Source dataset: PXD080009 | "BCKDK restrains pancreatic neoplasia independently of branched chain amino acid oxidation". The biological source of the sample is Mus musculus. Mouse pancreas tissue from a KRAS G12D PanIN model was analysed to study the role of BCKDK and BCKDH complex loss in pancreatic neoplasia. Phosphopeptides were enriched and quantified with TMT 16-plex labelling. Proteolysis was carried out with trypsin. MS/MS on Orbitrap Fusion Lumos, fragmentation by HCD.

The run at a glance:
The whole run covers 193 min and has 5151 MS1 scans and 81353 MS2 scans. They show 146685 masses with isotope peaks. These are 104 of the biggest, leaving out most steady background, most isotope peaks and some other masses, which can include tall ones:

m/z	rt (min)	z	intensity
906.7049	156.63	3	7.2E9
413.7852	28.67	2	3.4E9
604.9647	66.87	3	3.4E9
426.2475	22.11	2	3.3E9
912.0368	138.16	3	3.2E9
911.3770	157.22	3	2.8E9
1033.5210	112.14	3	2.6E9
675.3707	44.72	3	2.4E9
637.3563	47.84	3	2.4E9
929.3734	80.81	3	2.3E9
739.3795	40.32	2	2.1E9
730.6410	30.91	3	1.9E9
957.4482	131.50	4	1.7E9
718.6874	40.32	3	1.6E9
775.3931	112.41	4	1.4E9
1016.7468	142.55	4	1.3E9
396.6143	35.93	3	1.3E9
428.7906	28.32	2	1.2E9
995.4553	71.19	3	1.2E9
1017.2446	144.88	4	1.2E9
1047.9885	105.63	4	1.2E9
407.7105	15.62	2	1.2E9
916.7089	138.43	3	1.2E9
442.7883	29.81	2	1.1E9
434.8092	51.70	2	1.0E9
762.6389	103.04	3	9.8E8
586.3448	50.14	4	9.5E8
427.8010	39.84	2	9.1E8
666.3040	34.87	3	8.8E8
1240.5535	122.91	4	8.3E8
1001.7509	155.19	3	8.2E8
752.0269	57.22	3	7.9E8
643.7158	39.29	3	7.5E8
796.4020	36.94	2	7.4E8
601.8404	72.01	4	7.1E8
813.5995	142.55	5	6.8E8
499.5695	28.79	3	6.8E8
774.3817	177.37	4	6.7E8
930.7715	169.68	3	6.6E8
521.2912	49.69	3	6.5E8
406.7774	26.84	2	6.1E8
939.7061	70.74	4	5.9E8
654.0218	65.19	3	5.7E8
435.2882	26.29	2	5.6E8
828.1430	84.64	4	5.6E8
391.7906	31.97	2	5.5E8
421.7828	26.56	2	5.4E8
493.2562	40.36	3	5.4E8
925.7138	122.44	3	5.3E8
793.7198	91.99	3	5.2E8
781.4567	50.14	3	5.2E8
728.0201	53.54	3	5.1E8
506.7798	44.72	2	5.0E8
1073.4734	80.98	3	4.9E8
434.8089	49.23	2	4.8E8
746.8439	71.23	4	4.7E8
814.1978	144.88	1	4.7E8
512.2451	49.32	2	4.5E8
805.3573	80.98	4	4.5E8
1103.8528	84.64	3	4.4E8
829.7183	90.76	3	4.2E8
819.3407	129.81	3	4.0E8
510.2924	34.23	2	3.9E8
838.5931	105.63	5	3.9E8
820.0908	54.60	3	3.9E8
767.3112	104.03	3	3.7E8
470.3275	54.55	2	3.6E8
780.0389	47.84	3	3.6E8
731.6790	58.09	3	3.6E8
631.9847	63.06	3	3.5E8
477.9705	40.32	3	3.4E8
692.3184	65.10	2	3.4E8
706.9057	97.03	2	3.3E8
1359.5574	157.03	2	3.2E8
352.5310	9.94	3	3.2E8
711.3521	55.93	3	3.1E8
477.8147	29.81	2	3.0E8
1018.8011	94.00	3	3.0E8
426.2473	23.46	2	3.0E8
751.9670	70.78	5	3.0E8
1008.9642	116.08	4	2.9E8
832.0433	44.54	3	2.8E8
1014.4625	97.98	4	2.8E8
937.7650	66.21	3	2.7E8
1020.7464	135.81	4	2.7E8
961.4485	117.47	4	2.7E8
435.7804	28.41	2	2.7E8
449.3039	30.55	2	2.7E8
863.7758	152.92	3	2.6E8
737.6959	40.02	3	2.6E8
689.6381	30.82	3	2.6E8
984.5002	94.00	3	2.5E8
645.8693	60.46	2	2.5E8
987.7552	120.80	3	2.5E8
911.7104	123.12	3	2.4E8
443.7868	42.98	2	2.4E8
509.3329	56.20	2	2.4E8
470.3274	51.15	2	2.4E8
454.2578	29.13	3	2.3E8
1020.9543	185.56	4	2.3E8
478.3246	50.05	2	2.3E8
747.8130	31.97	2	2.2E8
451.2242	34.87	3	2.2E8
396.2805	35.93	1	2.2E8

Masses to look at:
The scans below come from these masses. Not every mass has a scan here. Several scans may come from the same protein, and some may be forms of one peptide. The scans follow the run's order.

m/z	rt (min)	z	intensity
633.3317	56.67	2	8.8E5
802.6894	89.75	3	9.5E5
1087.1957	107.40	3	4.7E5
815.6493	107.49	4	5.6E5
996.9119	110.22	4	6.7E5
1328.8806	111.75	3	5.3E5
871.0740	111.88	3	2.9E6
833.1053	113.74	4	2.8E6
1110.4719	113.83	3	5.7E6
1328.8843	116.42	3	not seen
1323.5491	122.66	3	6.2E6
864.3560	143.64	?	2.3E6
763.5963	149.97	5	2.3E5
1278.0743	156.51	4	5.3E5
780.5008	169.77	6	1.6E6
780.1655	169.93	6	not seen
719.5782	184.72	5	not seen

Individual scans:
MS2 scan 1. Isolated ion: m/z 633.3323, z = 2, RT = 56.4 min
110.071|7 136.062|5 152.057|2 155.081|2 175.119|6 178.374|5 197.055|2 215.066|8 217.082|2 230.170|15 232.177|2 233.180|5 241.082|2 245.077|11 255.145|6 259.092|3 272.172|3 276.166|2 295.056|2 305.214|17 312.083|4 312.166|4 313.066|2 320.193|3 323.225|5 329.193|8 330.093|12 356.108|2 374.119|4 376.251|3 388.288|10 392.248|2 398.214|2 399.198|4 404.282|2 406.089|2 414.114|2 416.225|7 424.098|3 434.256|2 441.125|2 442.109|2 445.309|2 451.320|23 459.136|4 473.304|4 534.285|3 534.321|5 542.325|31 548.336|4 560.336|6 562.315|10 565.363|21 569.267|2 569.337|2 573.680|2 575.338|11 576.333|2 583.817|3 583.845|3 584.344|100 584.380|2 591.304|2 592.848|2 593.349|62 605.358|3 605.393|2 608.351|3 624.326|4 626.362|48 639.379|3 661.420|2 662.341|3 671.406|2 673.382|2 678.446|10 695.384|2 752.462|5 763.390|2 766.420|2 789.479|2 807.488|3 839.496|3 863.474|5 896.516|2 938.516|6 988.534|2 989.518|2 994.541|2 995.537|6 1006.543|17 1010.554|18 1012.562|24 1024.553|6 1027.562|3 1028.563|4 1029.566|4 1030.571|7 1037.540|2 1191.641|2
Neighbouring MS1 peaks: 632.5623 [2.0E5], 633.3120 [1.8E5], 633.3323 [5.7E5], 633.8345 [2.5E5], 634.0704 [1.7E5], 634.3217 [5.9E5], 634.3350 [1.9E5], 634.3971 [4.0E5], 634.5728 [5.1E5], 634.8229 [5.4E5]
Fragment matches: 584.34 is precursor-H3PO4++, 626.36 is y_6, 542.33 is b_3-H3PO4, 305.21 is cleaved tag, 329.19 is y_3, 416.23 is y_4, 175.12 is y_1, 255.15 is y_2-NH3, 752.46 is b_5-H3PO4, 312.17 is y_3-NH3, 399.20 is y_4-NH3, 473.30 is b_2, 624.33 is precursor-H2O++, 608.35 is y_6-H2O, 272.17 is y_2, 639.38 is b_4-H3PO4, 839.50 is b_6-H3PO4, 896.52 is b_7-H3PO4, 445.31 is a_2, 766.42 is y_8-H3PO4, 695.38 is y_7-H3PO4, 398.21 is y_4-H2O
Peptide candidates: {"[TMTpro]-PAS[Phospho]PLSGPR": "99%"}

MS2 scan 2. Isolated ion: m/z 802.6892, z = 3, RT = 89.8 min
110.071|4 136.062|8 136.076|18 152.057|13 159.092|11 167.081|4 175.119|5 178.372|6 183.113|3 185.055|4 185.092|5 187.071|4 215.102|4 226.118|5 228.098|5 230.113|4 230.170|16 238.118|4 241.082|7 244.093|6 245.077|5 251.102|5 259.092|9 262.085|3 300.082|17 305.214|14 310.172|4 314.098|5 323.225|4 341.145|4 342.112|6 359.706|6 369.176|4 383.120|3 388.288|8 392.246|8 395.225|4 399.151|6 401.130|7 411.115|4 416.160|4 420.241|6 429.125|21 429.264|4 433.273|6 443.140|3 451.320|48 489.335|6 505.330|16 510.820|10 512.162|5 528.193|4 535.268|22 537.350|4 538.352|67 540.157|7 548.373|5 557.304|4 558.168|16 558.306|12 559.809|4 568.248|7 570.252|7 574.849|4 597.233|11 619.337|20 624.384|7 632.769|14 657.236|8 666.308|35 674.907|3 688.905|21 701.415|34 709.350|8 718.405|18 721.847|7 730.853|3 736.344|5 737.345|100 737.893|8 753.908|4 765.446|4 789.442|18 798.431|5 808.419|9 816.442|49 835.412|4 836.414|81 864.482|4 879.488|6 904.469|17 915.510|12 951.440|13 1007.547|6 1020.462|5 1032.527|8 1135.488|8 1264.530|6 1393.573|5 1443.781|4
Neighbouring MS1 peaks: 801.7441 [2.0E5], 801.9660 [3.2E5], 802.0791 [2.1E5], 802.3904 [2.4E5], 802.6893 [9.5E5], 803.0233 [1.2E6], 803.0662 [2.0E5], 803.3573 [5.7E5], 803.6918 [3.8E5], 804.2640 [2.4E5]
Fragment matches: 737.35 is b_4, 836.41 is b_5, 538.35 is y_2, 816.44 is y_4, 451.32 is y_1, 666.31 is b_3, 701.42 is y_3, 535.27 is b_2, 136.08 is immonium Y, 305.21 is cleaved tag, 951.44 is b_6, 915.51 is y_5, 808.42 is a_5, 259.09 is internal EE, 709.35 is a_4, 1135.49 is b_8-H3PO4, 392.25 is a_1, 241.08 is internal EE-H2O, 420.24 is b_1, 1264.53 is b_9-H3PO4, 251.10 is internal YS, 1020.46 is b_7-H3PO4, 1393.57 is b_10-H3PO4, 798.43 is y_4-H2O, 245.08 is internal DE, 215.10 is internal VD
Peptide candidates: {"[TMTpro]-DDMAVDS[Phospho]DEEVDYSK[TMTpro]": "99%"}

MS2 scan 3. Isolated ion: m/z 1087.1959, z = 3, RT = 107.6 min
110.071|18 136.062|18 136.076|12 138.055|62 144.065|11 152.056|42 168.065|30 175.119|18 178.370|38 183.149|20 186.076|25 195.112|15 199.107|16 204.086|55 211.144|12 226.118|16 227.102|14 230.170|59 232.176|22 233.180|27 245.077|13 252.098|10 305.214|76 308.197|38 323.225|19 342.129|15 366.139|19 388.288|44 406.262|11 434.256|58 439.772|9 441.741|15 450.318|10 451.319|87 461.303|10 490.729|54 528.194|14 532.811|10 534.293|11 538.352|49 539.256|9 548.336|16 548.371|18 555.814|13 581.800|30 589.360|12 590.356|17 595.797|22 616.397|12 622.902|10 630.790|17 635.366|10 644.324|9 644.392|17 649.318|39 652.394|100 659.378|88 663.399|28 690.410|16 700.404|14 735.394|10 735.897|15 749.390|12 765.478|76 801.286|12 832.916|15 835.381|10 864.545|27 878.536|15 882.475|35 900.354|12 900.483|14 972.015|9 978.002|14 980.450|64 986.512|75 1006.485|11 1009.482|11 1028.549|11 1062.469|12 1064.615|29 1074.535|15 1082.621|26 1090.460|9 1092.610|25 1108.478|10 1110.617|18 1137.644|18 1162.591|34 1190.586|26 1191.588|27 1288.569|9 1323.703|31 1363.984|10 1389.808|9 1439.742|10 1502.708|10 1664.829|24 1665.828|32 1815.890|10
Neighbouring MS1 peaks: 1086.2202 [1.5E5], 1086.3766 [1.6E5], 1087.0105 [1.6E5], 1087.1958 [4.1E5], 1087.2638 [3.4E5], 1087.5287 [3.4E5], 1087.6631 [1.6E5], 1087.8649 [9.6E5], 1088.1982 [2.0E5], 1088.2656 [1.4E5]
Fragment matches: 652.39 is y_3, 659.38 is b_3-H3PO4, 451.32 is y_1, 765.48 is y_4, 305.21 is cleaved tag, 986.51 is y_16++, 980.45 is b_6-H3PO4, 434.26 is b_1, 490.73 is b_6-H3PO4++, 538.35 is y_2, 649.32 is internal PPLPED, 308.20 is internal PLP, 1665.83 is y_13 iso1, 1323.70 is y_10, 864.55 is y_5, 1191.59 is b_8-H3PO4 iso1, 1190.59 is b_8-H3PO4, 1664.83 is y_13, 595.80 is b_8-H3PO4++, 1137.64 is y_8, 590.36 is b_2, 342.13 is internal PED, 832.92 is y_13++, 528.19 is internal PEDGE, 978.00 is y_16-NH3++, 749.39 is b_11-H3PO4++, 534.29 is internal PPLPE, 406.26 is a_1, 635.37 is y_3-NH3, 1288.57 is b_8, 539.26 is b_7-H3PO4++, 644.32 is b_9-H3PO4++
Peptide candidates: {"[TMTpro]-ERS[Phospho]PGS[Phospho]PLPPLPEDGEGSEVINSK[TMTpro]": "99%"}

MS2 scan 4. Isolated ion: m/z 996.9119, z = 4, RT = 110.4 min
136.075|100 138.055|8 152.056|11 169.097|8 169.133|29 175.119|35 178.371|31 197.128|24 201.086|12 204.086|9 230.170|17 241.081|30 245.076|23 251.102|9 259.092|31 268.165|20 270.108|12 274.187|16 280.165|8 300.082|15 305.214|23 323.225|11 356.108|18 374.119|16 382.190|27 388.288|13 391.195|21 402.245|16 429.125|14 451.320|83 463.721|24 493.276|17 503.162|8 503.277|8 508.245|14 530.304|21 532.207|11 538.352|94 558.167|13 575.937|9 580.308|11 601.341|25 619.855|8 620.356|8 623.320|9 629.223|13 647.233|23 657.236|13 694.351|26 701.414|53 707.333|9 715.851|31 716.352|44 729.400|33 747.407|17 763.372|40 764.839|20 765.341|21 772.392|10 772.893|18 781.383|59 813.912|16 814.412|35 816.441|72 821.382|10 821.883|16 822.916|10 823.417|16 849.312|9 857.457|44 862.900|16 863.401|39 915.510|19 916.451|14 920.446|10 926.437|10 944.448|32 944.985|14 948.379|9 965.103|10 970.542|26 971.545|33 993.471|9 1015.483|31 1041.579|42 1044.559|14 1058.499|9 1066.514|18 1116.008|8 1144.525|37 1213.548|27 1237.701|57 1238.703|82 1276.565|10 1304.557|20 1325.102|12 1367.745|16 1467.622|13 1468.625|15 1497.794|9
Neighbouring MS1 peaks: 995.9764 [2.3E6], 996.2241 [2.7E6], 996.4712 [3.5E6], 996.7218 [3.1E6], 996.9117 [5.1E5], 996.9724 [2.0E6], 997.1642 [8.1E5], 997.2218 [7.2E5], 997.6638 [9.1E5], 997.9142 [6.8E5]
Fragment matches: 136.08 is immonium Y, 538.35 is y_2, 451.32 is y_1, 816.44 is y_4, 781.38 is b_5, 701.41 is y_3, 763.37 is b_5-H2O, 1144.53 is b_8, 944.45 is b_6, 1015.48 is b_7, 694.35 is b_4, 305.21 is cleaved tag, 647.23 is internal PATM[Oxidation]DD, 1304.56 is b_9, 915.51 is y_5, 356.11 is internal DEE-H2O, 493.28 is b_2, 374.12 is internal DEE, 821.88 is y_12-H3PO4++, 1468.63 is b_10 iso1, 1044.56 is y_6, 916.45 is a_6, 1467.62 is b_10, 532.21 is internal PATM[Oxidation]D, 580.31 is b_3, 926.44 is b_6-H2O, 1276.57 is a_9
Peptide candidates: {"[TMTpro]-GMSNSYAEC[Carbamidomethyl]YPATM[Oxidation]DDMAVDS[Phospho]DEEVDYSK[TMTpro]": "40%", "[TMTpro]-GMSNSYAEC[Carbamidomethyl]YPAT[Phospho]MDDM[Oxidation]AVDSDEEVDYSK[TMTpro]": "20%", "[TMTpro]-GMSNSYAEC[Carbamidomethyl]YPAT[Phospho]M[Oxidation]DDMAVDSDEEVDYSK[TMTpro]": "20%", "[TMTpro]-GMSNSYAEC[Carbamidomethyl]YP[Oxidation]AT[Phospho]MDDMAVDSDEEVDYSK[TMTpro]": "15%"}
Too few site-determining ions to place the modification firmly.

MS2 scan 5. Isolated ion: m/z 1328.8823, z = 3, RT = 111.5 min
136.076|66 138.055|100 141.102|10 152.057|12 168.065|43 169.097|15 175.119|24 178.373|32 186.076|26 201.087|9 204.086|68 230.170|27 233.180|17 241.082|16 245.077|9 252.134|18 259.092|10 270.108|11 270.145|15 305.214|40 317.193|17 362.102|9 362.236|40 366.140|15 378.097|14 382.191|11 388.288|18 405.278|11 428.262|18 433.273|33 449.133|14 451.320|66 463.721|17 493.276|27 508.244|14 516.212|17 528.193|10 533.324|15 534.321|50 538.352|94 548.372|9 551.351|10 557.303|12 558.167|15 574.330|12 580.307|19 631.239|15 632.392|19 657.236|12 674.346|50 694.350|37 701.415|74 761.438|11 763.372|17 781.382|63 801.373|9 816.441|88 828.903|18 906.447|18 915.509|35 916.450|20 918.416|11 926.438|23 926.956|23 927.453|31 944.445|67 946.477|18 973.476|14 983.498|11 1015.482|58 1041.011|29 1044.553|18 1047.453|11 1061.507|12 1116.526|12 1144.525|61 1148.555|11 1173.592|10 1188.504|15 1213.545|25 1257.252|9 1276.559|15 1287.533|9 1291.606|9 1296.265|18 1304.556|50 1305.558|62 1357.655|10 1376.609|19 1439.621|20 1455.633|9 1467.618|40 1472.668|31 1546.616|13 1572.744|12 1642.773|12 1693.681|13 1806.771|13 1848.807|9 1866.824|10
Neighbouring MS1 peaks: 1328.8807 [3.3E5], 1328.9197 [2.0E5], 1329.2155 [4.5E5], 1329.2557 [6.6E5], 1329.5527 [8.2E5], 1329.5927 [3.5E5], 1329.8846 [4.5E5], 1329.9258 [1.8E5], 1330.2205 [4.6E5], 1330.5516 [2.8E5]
Fragment matches: 538.35 is y_2, 816.44 is y_4, 701.42 is y_3, 944.45 is b_6, 136.08 is immonium Y, 451.32 is y_1, 781.38 is b_5, 1305.56 is b_9 iso1, 1144.53 is b_8, 1015.48 is b_7, 1304.56 is b_9, 362.24 is b_1, 1467.62 is b_10, 305.21 is cleaved tag, 694.35 is b_4, 915.51 is y_5, 1472.67 is y_10-H3PO4, 493.28 is b_2, 926.44 is b_6-H2O, 1439.62 is a_10, 916.45 is a_6, 580.31 is b_3, 1044.55 is y_6, 252.13 is internal PAT-H2O, 763.37 is b_5-H2O, 241.08 is internal EE-H2O, 270.15 is internal PAT, 1276.56 is a_9, 169.10 is internal PA, 378.10 is internal M[Oxidation]DD, 1642.77 is y_12-H3PO4, 1116.53 is a_8, 1357.66 is y_9-H3PO4, 259.09 is internal EE, 141.10 is internal PA-CO, 1173.59 is y_7, 245.08 is internal DE, 1287.53 is b_9-NH3, 201.09 is internal AE, 362.10 is internal DDM
Peptide candidates: {"[TMTpro]-GMSNSYAEC[Carbamidomethyl]YPATM[Oxidation]DDMAVDS[Phospho]DEEVDYSK[TMTpro]": "40%", "[TMTpro]-GMSNSYAEC[Carbamidomethyl]YPATMDDM[Oxidation]AVDS[Phospho]DEEVDYSK[TMTpro]": "35%", "[TMTpro]-GMSNSYAEC[Carbamidomethyl]YP[Oxidation]ATMDDMAVDS[Phospho]DEEVDYSK[TMTpro]": "25%"}
Too few site-determining ions to place the modification firmly.

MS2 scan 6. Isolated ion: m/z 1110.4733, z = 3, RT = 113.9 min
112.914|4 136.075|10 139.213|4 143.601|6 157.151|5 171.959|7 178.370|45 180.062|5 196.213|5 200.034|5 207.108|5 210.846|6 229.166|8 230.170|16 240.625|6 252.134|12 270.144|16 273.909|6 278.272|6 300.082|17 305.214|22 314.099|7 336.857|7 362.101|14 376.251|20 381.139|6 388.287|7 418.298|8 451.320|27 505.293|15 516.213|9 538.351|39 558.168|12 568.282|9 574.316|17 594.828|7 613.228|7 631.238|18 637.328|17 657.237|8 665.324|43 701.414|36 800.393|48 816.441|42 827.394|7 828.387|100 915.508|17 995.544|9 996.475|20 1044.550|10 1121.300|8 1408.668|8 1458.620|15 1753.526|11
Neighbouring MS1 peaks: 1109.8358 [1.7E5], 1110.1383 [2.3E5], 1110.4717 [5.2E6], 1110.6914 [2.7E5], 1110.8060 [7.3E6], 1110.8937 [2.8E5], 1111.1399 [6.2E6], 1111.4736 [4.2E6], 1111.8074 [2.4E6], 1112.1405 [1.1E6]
Against scan 2, the neutral mass is about 923.35 Da heavier. Recurring here: that scan's y_1, y_2, y_3, y_4 and y_5. Shifted by that mass: scan 2's b_2 to 1458.62 (b_10 here).
Fragment matches: 828.39 is b_4, 800.39 is a_4, 665.32 is b_3, 816.44 is y_4, 538.35 is y_2, 701.41 is y_3, 451.32 is y_1, 305.21 is cleaved tag, 376.25 is b_1, 996.48 is b_6, 631.24 is internal PATMDD, 637.33 is a_3, 915.51 is y_5, 270.14 is internal PAT, 505.29 is b_2, 1458.62 is b_10, 362.10 is internal MDD, 252.13 is internal PAT-H2O, 136.08 is immonium Y, 1044.55 is y_6, 516.21 is internal PATMD
Peptide candidates: {"[TMTpro]-AEC[Carbamidomethyl]YPATMDDMAVDS[Phospho]DEEVDYSK[TMTpro]": "95%"}

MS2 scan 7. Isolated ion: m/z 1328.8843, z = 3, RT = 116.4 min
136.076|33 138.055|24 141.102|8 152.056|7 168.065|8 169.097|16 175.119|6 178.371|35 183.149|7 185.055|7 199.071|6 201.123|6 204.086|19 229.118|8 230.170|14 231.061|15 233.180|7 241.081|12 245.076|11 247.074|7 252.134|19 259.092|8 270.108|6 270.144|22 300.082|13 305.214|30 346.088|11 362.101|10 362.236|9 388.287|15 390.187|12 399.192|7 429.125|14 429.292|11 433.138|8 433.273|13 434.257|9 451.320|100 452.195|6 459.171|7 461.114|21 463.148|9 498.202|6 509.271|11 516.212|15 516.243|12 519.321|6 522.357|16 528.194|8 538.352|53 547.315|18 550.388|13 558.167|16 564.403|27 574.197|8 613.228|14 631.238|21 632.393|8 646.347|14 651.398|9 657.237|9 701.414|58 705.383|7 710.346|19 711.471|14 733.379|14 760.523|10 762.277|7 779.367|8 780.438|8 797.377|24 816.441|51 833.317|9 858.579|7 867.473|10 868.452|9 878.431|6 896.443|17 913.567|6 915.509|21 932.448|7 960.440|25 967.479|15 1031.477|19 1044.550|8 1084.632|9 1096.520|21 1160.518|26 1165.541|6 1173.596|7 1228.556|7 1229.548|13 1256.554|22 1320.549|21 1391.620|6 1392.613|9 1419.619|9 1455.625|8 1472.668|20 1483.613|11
Compared with scan 6, the neutral mass is about 655.23 Da heavier. The peaks in common include that scan's y_1, y_2, y_3, y_4, y_5 and y_6. Shifted by that mass: scan 6's b_1 to 1031.48 (b_7 here), b_2 to 1160.52 (b_8 here), b_3 to 1320.55 (b_9 here), b_4 to 1483.61 (b_10 here).
Fragment matches: 451.32 is y_1, 701.41 is y_3, 538.35 is y_2, 816.44 is y_4, 136.08 is immonium Y, 305.21 is cleaved tag, 1160.52 is b_8, 960.44 is b_6, 797.38 is b_5, 1256.55 is b_9-CH4SO, 270.14 is internal PAT, 1320.55 is b_9, 915.51 is y_5, 1096.52 is b_8-CH4SO, 631.24 is internal PATMDD, 1472.67 is y_10-H3PO4, 710.35 is b_4, 252.13 is internal PAT-H2O, 1031.48 is b_7, 896.44 is b_6-CH4SO, 516.21 is internal PATMD, 967.48 is b_7-CH4SO, 733.38 is b_5-CH4SO, 646.35 is b_4-CH4SO, 1483.61 is b_10, 509.27 is b_2, 362.10 is internal MDD, 463.15 is internal TMDD, 1419.62 is b_10-CH4SO, 362.24 is b_1, 779.37 is b_5-H2O, 1455.63 is y_9, 1044.55 is y_6, 433.14 is internal DDMA, 932.45 is a_6, 1173.60 is y_7
Peptide candidates: {"[TMTpro]-GM[Oxidation]SNSYAEC[Carbamidomethyl]YPATMDDMAVDS[Phospho]DEEVDYSK[TMTpro]": "95%"}

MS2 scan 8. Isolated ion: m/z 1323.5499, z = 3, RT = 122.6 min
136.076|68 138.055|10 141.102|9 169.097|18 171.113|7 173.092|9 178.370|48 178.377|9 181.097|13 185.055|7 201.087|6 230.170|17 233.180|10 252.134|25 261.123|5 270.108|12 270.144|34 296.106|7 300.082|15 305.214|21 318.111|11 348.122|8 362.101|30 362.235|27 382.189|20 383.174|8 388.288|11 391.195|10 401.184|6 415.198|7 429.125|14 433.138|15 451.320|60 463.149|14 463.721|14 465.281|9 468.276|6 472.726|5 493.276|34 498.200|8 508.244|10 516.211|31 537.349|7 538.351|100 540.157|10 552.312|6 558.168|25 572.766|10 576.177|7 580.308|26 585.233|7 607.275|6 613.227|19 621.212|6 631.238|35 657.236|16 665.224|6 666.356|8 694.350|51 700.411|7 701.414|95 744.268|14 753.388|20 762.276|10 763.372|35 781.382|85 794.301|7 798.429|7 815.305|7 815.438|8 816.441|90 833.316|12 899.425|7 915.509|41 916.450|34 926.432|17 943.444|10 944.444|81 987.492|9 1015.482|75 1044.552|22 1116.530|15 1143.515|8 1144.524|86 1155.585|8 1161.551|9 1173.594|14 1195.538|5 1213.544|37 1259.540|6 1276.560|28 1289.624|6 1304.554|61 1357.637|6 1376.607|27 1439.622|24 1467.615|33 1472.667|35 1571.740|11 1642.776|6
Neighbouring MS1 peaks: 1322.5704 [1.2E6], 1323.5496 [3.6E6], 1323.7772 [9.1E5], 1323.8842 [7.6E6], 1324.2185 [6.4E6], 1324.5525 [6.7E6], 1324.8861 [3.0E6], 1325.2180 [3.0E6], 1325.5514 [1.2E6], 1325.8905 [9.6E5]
Compared with scan 7, this peptide measures about 16.00 Da lighter. Recurring here: scan 7's b_1, y_1, y_2, y_3, y_4, y_5, y_6 and y_7. Moved by the same mass: scan 7's b_2 to 493.28, b_4 to 694.35, b_5 to 781.38, b_6 to 944.44, b_7 to 1015.48.
Fragment matches: 538.35 is y_2, 701.41 is y_3, 816.44 is y_4, 1144.52 is b_8, 781.38 is b_5, 944.44 is b_6, 1015.48 is b_7, 136.08 is immonium Y, 1304.55 is b_9, 451.32 is y_1, 694.35 is b_4, 915.51 is y_5, 631.24 is internal PATMDD, 763.37 is b_5-H2O, 1472.67 is y_10-H3PO4, 270.14 is internal PAT, 916.45 is a_6, 493.28 is b_2, 1467.62 is b_10, 516.21 is internal PATMD, 362.10 is internal MDD, 1276.56 is a_9, 362.24 is b_1, 580.31 is b_3, 252.13 is internal PAT-H2O, 1439.62 is a_10, 1044.55 is y_6, 305.21 is cleaved tag, 753.39 is a_5, 169.10 is internal PA, 926.43 is b_6-H2O, 1116.53 is a_8, 433.14 is internal DDMA, 463.15 is internal TMDD, 1173.59 is y_7, 318.11 is internal DMA, 1571.74 is y_11-H3PO4, 173.09 is internal AT, 141.10 is internal PA-CO, 465.28 is a_2, 987.49 is a_7, 348.12 is internal TMD, 1155.59 is y_7-H2O, 666.36 is a_4, 171.11 is internal AV, 798.43 is y_4-H2O, 401.18 is internal PATM, 201.09 is internal AE, 1357.64 is y_9-H3PO4, 1642.78 is y_12-H3PO4, 552.31 is a_3, 261.12 is internal YP
Peptide candidates: {"[TMTpro]-GMSNSYAEC[Carbamidomethyl]YPATMDDMAVDS[Phospho]DEEVDYSK[TMTpro]": "99%"}

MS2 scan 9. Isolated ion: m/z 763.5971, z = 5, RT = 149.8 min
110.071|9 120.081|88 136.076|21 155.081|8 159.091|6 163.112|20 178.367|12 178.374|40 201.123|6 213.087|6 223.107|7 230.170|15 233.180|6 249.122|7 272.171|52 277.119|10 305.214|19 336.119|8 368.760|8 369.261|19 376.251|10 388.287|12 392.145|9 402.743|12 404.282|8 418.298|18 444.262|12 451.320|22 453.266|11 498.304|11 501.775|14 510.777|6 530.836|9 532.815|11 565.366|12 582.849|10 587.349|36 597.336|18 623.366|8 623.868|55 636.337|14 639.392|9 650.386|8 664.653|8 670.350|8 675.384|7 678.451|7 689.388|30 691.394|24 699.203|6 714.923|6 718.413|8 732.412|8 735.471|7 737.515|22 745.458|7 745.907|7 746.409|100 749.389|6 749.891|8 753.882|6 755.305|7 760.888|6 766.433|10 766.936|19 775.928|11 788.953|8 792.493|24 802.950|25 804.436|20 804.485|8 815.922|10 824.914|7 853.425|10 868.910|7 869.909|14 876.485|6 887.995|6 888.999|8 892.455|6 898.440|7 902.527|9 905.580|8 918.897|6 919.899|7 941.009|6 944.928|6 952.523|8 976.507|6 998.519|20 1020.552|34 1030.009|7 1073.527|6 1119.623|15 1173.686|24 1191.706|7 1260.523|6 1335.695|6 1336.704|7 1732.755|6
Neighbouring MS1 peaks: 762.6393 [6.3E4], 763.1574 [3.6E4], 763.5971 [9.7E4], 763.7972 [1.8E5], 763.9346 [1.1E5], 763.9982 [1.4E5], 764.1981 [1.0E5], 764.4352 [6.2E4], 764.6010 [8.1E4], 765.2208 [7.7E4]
Fragment matches: 746.41 is b_8++, 120.08 is immonium F, 623.87 is b_6++, 272.17 is y_2, 587.35 is y_8-H3PO4++, 689.39 is b_7++, 802.95 is b_9++, 1173.69 is y_8-H3PO4, 737.52 is b_1, 136.08 is immonium Y, 998.52 is b_12++, 804.44 is y_12-H3PO4++, 305.21 is cleaved tag, 369.26 is b_1++, 636.34 is y_8++, 775.93 is y_11-H3PO4++, 277.12 is internal FE, 853.43 is y_12++, 392.15 is internal FED, 530.84 is b_4++, 336.12 is internal GDY, 718.41 is y_10-H3PO4++, 249.12 is internal FE-CO, 824.91 is y_11++, 941.01 is b_11++, 876.49 is b_10++
Peptide candidates: {"[TMTpro]-K[TMTpro]PPEADMNIFEDIGDYVPSTTK[TMTpro]T[Phospho]PR": "60%", "[TMTpro]-K[TMTpro]PPEADMNIFEDIGDYVPS[Phospho]TTK[TMTpro]TPR": "20%", "[TMTpro]-K[TMTpro]PPEADMNIFEDIGDYVPST[Phospho]TK[TMTpro]TPR": "10%", "[TMTpro]-K[TMTpro]PPEADMNIFEDIGDYVPSTT[Phospho]K[TMTpro]TPR": "5%"}
Too few site-determining ions to place the modification firmly.

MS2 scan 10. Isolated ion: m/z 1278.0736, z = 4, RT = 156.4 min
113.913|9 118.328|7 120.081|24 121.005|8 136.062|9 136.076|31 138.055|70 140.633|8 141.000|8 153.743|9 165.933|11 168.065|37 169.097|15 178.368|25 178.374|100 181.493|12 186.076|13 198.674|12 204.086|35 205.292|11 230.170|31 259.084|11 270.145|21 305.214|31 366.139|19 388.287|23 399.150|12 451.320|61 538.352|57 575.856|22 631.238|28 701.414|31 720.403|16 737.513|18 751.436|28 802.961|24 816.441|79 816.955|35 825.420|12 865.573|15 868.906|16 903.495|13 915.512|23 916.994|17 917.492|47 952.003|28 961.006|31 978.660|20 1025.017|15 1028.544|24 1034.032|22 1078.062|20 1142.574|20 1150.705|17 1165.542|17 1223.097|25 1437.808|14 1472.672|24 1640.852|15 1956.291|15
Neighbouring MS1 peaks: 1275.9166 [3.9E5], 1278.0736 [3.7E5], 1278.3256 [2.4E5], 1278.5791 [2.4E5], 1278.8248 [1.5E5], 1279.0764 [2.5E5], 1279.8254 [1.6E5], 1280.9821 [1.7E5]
Fragment matches: 816.44 is y_4, 451.32 is y_1, 538.35 is y_2, 917.49 is b_11++, 816.96 is b_9++, 305.21 is cleaved tag, 136.08 is immonium Y, 701.41 is y_3, 961.01 is b_12++, 952.00 is b_12-H2O++, 631.24 is internal PATMDD, 751.44 is b_8++, 1472.67 is y_10-H3PO4, 120.08 is immonium F, 915.51 is y_5, 1034.03 is b_13-NH3++, 575.86 is b_5++, 270.15 is internal PAT, 1142.57 is b_15++, 1078.06 is b_14++, 978.66 is b_3, 737.51 is b_1, 1150.71 is b_5, 865.57 is b_2, 169.10 is internal PA
Peptide candidates: {"[TMTpro]-K[TMTpro]QLGDFFGMSNSYAEC[Carbamidomethyl]YPATMDDMAVDS[Phospho]DEEVDYSK[TMTpro] at M+1": "80%"}

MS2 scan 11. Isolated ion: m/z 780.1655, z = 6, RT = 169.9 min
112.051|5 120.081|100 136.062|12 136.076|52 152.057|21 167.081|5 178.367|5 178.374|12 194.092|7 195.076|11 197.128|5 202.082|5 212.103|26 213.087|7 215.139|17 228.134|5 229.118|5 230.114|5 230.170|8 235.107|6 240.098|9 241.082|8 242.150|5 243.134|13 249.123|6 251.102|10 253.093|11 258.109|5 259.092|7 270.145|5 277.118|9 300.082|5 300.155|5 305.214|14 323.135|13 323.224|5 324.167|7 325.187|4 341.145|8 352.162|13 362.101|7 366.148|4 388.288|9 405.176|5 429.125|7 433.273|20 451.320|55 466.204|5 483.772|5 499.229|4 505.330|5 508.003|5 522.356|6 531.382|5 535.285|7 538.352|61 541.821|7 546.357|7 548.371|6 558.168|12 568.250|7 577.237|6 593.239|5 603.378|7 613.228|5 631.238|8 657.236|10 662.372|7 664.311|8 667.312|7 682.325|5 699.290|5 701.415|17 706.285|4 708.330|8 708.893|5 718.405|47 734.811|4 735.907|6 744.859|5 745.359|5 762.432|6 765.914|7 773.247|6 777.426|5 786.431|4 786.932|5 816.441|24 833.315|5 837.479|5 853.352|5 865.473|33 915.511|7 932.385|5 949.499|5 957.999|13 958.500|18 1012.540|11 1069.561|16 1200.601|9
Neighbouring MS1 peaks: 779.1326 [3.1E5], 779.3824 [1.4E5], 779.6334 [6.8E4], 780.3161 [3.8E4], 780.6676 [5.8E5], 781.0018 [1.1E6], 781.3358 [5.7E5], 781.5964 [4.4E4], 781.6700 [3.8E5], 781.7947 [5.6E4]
Fragment matches: 120.08 is immonium F, 538.35 is y_2, 451.32 is y_1, 136.08 is immonium Y, 718.41 is b_4, 865.47 is b_5, 816.44 is y_4, 433.27 is b_1, 701.42 is y_3, 1069.56 is b_7, 305.21 is cleaved tag, 1012.54 is b_6, 251.10 is internal SY, 1200.60 is b_8, 241.08 is internal EE-H2O, 631.24 is internal PATMDD, 362.10 is internal MDD, 546.36 is b_2, 603.38 is b_3, 259.09 is internal EE, 915.51 is y_5, 235.11 is internal YA, 202.08 is internal SN, 270.15 is internal PAT, 229.12 is internal EV, 837.48 is a_5
Peptide candidates: {"[TMTpro]-QLGDFFGMSNSYAEC[Carbamidomethyl]YPATMDDMAVDS[Phospho]DEEVDYSK[TMTpro]": "25%", "[TMTpro]-QLGDFFGMSNSY[Phospho]AEC[Carbamidomethyl]YPATMDDMAVDSDEEVDYSK[TMTpro]": "20%", "[TMTpro]-QLGDFFGMSNSYAEC[Carbamidomethyl]Y[Phospho]PATMDDMAVDSDEEVDYSK[TMTpro]": "15%", "[TMTpro]-QLGDFFGMSNSYAEC[Carbamidomethyl]YPAT[Phospho]MDDMAVDSDEEVDYSK[TMTpro]": "10%"}
Too few site-determining ions to place the modification firmly.

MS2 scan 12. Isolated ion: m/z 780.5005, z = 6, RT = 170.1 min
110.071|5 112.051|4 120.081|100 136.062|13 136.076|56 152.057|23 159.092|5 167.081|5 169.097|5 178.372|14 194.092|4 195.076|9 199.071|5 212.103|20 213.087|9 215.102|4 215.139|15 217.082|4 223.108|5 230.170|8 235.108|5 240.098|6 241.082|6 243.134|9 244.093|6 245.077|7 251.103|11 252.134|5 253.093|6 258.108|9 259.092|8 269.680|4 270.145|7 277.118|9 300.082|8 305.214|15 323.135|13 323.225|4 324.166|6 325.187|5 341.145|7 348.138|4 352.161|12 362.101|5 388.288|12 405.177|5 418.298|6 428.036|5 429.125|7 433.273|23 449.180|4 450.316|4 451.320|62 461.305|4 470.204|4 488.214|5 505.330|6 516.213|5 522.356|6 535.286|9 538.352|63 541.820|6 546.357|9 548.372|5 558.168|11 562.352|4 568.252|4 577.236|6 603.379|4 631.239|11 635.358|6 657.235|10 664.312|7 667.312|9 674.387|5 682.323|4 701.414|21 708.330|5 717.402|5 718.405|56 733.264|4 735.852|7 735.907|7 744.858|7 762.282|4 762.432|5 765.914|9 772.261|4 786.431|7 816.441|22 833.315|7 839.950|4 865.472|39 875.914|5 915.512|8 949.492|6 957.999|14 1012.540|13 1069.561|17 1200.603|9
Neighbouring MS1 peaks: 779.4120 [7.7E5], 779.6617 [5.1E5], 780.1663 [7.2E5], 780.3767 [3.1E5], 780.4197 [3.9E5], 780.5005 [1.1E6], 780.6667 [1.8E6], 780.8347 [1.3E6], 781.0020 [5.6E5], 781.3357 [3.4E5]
Fragment matches: 120.08 is immonium F, 538.35 is y_2, 451.32 is y_1, 718.41 is b_4, 136.08 is immonium Y, 865.47 is b_5, 433.27 is b_1, 816.44 is y_4, 701.41 is y_3, 1069.56 is b_7, 305.21 is cleaved tag, 1012.54 is b_6, 251.10 is internal SY, 631.24 is internal PATMDD, 1200.60 is b_8, 546.36 is b_2, 259.09 is internal EE, 915.51 is y_5, 245.08 is internal DE, 270.15 is internal PAT, 241.08 is internal EE-H2O, 169.10 is internal PA, 362.10 is internal MDD, 516.21 is internal PATMD, 235.11 is internal YA, 252.13 is internal PAT-H2O, 223.11 is internal SY-CO, 215.10 is internal VD, 603.38 is b_3, 217.08 is internal DE-CO, 269.68 is y_2++
Peptide candidates: {"[TMTpro]-QLGDFFGMS[Phospho]NSYAEC[Carbamidomethyl]YPATMDDMAVDSDEEVDYSK[TMTpro] at M+2": "30%", "[TMTpro]-QLGDFFGMSNSYAEC[Carbamidomethyl]YPATMDDMAVDS[Phospho]DEEVDYSK[TMTpro] at M+2": "15%", "[TMTpro]-QLGDFFGMSNS[Phospho]YAEC[Carbamidomethyl]YPATMDDMAVDSDEEVDYSK[TMTpro] at M+2": "15%", "[TMTpro]-QLGDFFGMSNSY[Phospho]AEC[Carbamidomethyl]YPATMDDMAVDSDEEVDYSK[TMTpro] at M+2": "10%"}
Too few site-determining ions to place the modification firmly.

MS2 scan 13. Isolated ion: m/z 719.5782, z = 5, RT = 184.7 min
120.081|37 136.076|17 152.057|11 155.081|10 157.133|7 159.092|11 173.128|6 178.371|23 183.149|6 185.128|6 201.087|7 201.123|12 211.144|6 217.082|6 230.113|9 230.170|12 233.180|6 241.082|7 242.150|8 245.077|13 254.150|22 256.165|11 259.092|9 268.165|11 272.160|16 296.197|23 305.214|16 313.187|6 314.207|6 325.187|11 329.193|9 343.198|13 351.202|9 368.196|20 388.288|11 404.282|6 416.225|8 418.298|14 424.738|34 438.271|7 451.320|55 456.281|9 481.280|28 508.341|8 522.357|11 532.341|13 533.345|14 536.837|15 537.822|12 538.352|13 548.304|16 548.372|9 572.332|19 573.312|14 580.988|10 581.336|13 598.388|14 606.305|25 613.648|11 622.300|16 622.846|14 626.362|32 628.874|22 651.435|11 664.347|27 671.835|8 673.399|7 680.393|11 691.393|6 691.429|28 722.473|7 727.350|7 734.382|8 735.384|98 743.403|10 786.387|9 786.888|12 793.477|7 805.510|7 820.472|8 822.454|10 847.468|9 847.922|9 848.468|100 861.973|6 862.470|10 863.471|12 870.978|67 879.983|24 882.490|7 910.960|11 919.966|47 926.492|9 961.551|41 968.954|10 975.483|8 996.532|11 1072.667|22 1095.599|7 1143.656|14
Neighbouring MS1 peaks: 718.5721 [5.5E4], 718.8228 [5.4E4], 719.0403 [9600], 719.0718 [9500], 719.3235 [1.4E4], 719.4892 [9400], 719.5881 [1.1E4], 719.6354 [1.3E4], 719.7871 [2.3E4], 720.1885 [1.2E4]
Compared with scan 1, the neutral mass is about 2328.20 Da heavier. Shared peaks include that scan's y_3, y_4 and y_6.
Fragment matches: 848.47 is b_5, 735.38 is b_4, 919.97 is y_18-H3PO4++, 961.55 is b_6, 626.36 is y_6, 664.35 is b_3, 296.20 is internal LIS-H2O, 254.15 is internal SLA-H2O, 622.30 is y_12-H3PO4++, 305.21 is cleaved tag, 272.16 is internal SLA, 1143.66 is b_8-H2O, 343.20 is internal LTQ, 863.47 is y_9-H3PO4, 786.89 is y_15-H3PO4++ iso1, 268.17 is internal PGL, 325.19 is internal LTQ-H2O, 256.17 is internal LAA, 968.95 is y_18++, 786.39 is y_15-H3PO4++, 329.19 is y_3, 416.23 is y_4, 820.47 is a_5, 671.84 is y_13-H3PO4++, 314.21 is internal LIS, 313.19 is internal ALQ
Peptide candidates: {"[TMTpro]-TEEAILISLAALQPGLTQVGS[Phospho]RPAS[Phospho]PLSGPR": "90%"}

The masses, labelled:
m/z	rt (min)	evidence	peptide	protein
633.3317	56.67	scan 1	[TMTpro]-PAS[Phospho]PLSGPR	Spout1
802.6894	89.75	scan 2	[TMTpro]-DDMAVDS[Phospho]DEEVDYSK[TMTpro]	Ik
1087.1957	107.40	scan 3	[TMTpro]-ERS[Phospho]PGS[Phospho]PLPPLPEDGEGSEVINSK[TMTpro]	Lin37
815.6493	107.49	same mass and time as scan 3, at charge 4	[TMTpro]-ERS[Phospho]PGS[Phospho]PLPPLPEDGEGSEVINSK[TMTpro]	Lin37
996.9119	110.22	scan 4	[TMTpro]-GMSNSYAEC[Carbamidomethyl]YPATM[Oxidation]DDMAVDS[Phospho]DEEVDYSK[TMTpro] (site uncertain)	Ik
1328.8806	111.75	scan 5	[TMTpro]-GMSNSYAEC[Carbamidomethyl]YPATM[Oxidation]DDMAVDS[Phospho]DEEVDYSK[TMTpro] (site uncertain)	Ik
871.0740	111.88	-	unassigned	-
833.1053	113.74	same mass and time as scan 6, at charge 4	[TMTpro]-AEC[Carbamidomethyl]YPATMDDMAVDS[Phospho]DEEVDYSK[TMTpro]	Ik
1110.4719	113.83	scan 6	[TMTpro]-AEC[Carbamidomethyl]YPATMDDMAVDS[Phospho]DEEVDYSK[TMTpro]	Ik
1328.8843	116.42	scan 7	[TMTpro]-GM[Oxidation]SNSYAEC[Carbamidomethyl]YPATMDDMAVDS[Phospho]DEEVDYSK[TMTpro]	Ik
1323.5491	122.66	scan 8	[TMTpro]-GMSNSYAEC[Carbamidomethyl]YPATMDDMAVDS[Phospho]DEEVDYSK[TMTpro]	Ik
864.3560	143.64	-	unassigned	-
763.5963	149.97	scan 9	[TMTpro]-K[TMTpro]PPEADMNIFEDIGDYVPSTTK[TMTpro]T[Phospho]PR (site uncertain)	Ik
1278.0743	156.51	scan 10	[TMTpro]-K[TMTpro]QLGDFFGMSNSYAEC[Carbamidomethyl]YPATMDDMAVDS[Phospho]DEEVDYSK[TMTpro] at M+1 (uncertain)	Ik, if the peptide is right
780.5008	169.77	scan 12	[TMTpro]-QLGDFFGMS[Phospho]NSYAEC[Carbamidomethyl]YPATMDDMAVDSDEEVDYSK[TMTpro] at M+2 (only a guess)	Ik, if the peptide is right
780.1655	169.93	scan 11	[TMTpro]-QLGDFFGMSNSYAEC[Carbamidomethyl]YPATMDDMAVDS[Phospho]DEEVDYSK[TMTpro] (only a guess)	Ik, if the peptide is right
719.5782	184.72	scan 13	[TMTpro]-TEEAILISLAALQPGLTQVGS[Phospho]RPAS[Phospho]PLSGPR	Spout1

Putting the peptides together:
- Scans 1 and 13: 2 peptides of 28S rRNA (uridine-N(3))-methyltransferase (Spout1, Q3UHX9). These scans cover residues 354-384 of its 385 residues.
- Scans 2, 4, 5, 6, 7, 8 and 9: 4 peptides of Protein Red (Ik, Q9Z1M8). These scans cover residues 310-334 and 440-468 of its 557 residues. Scans 10, 11 and 12 may belong here too.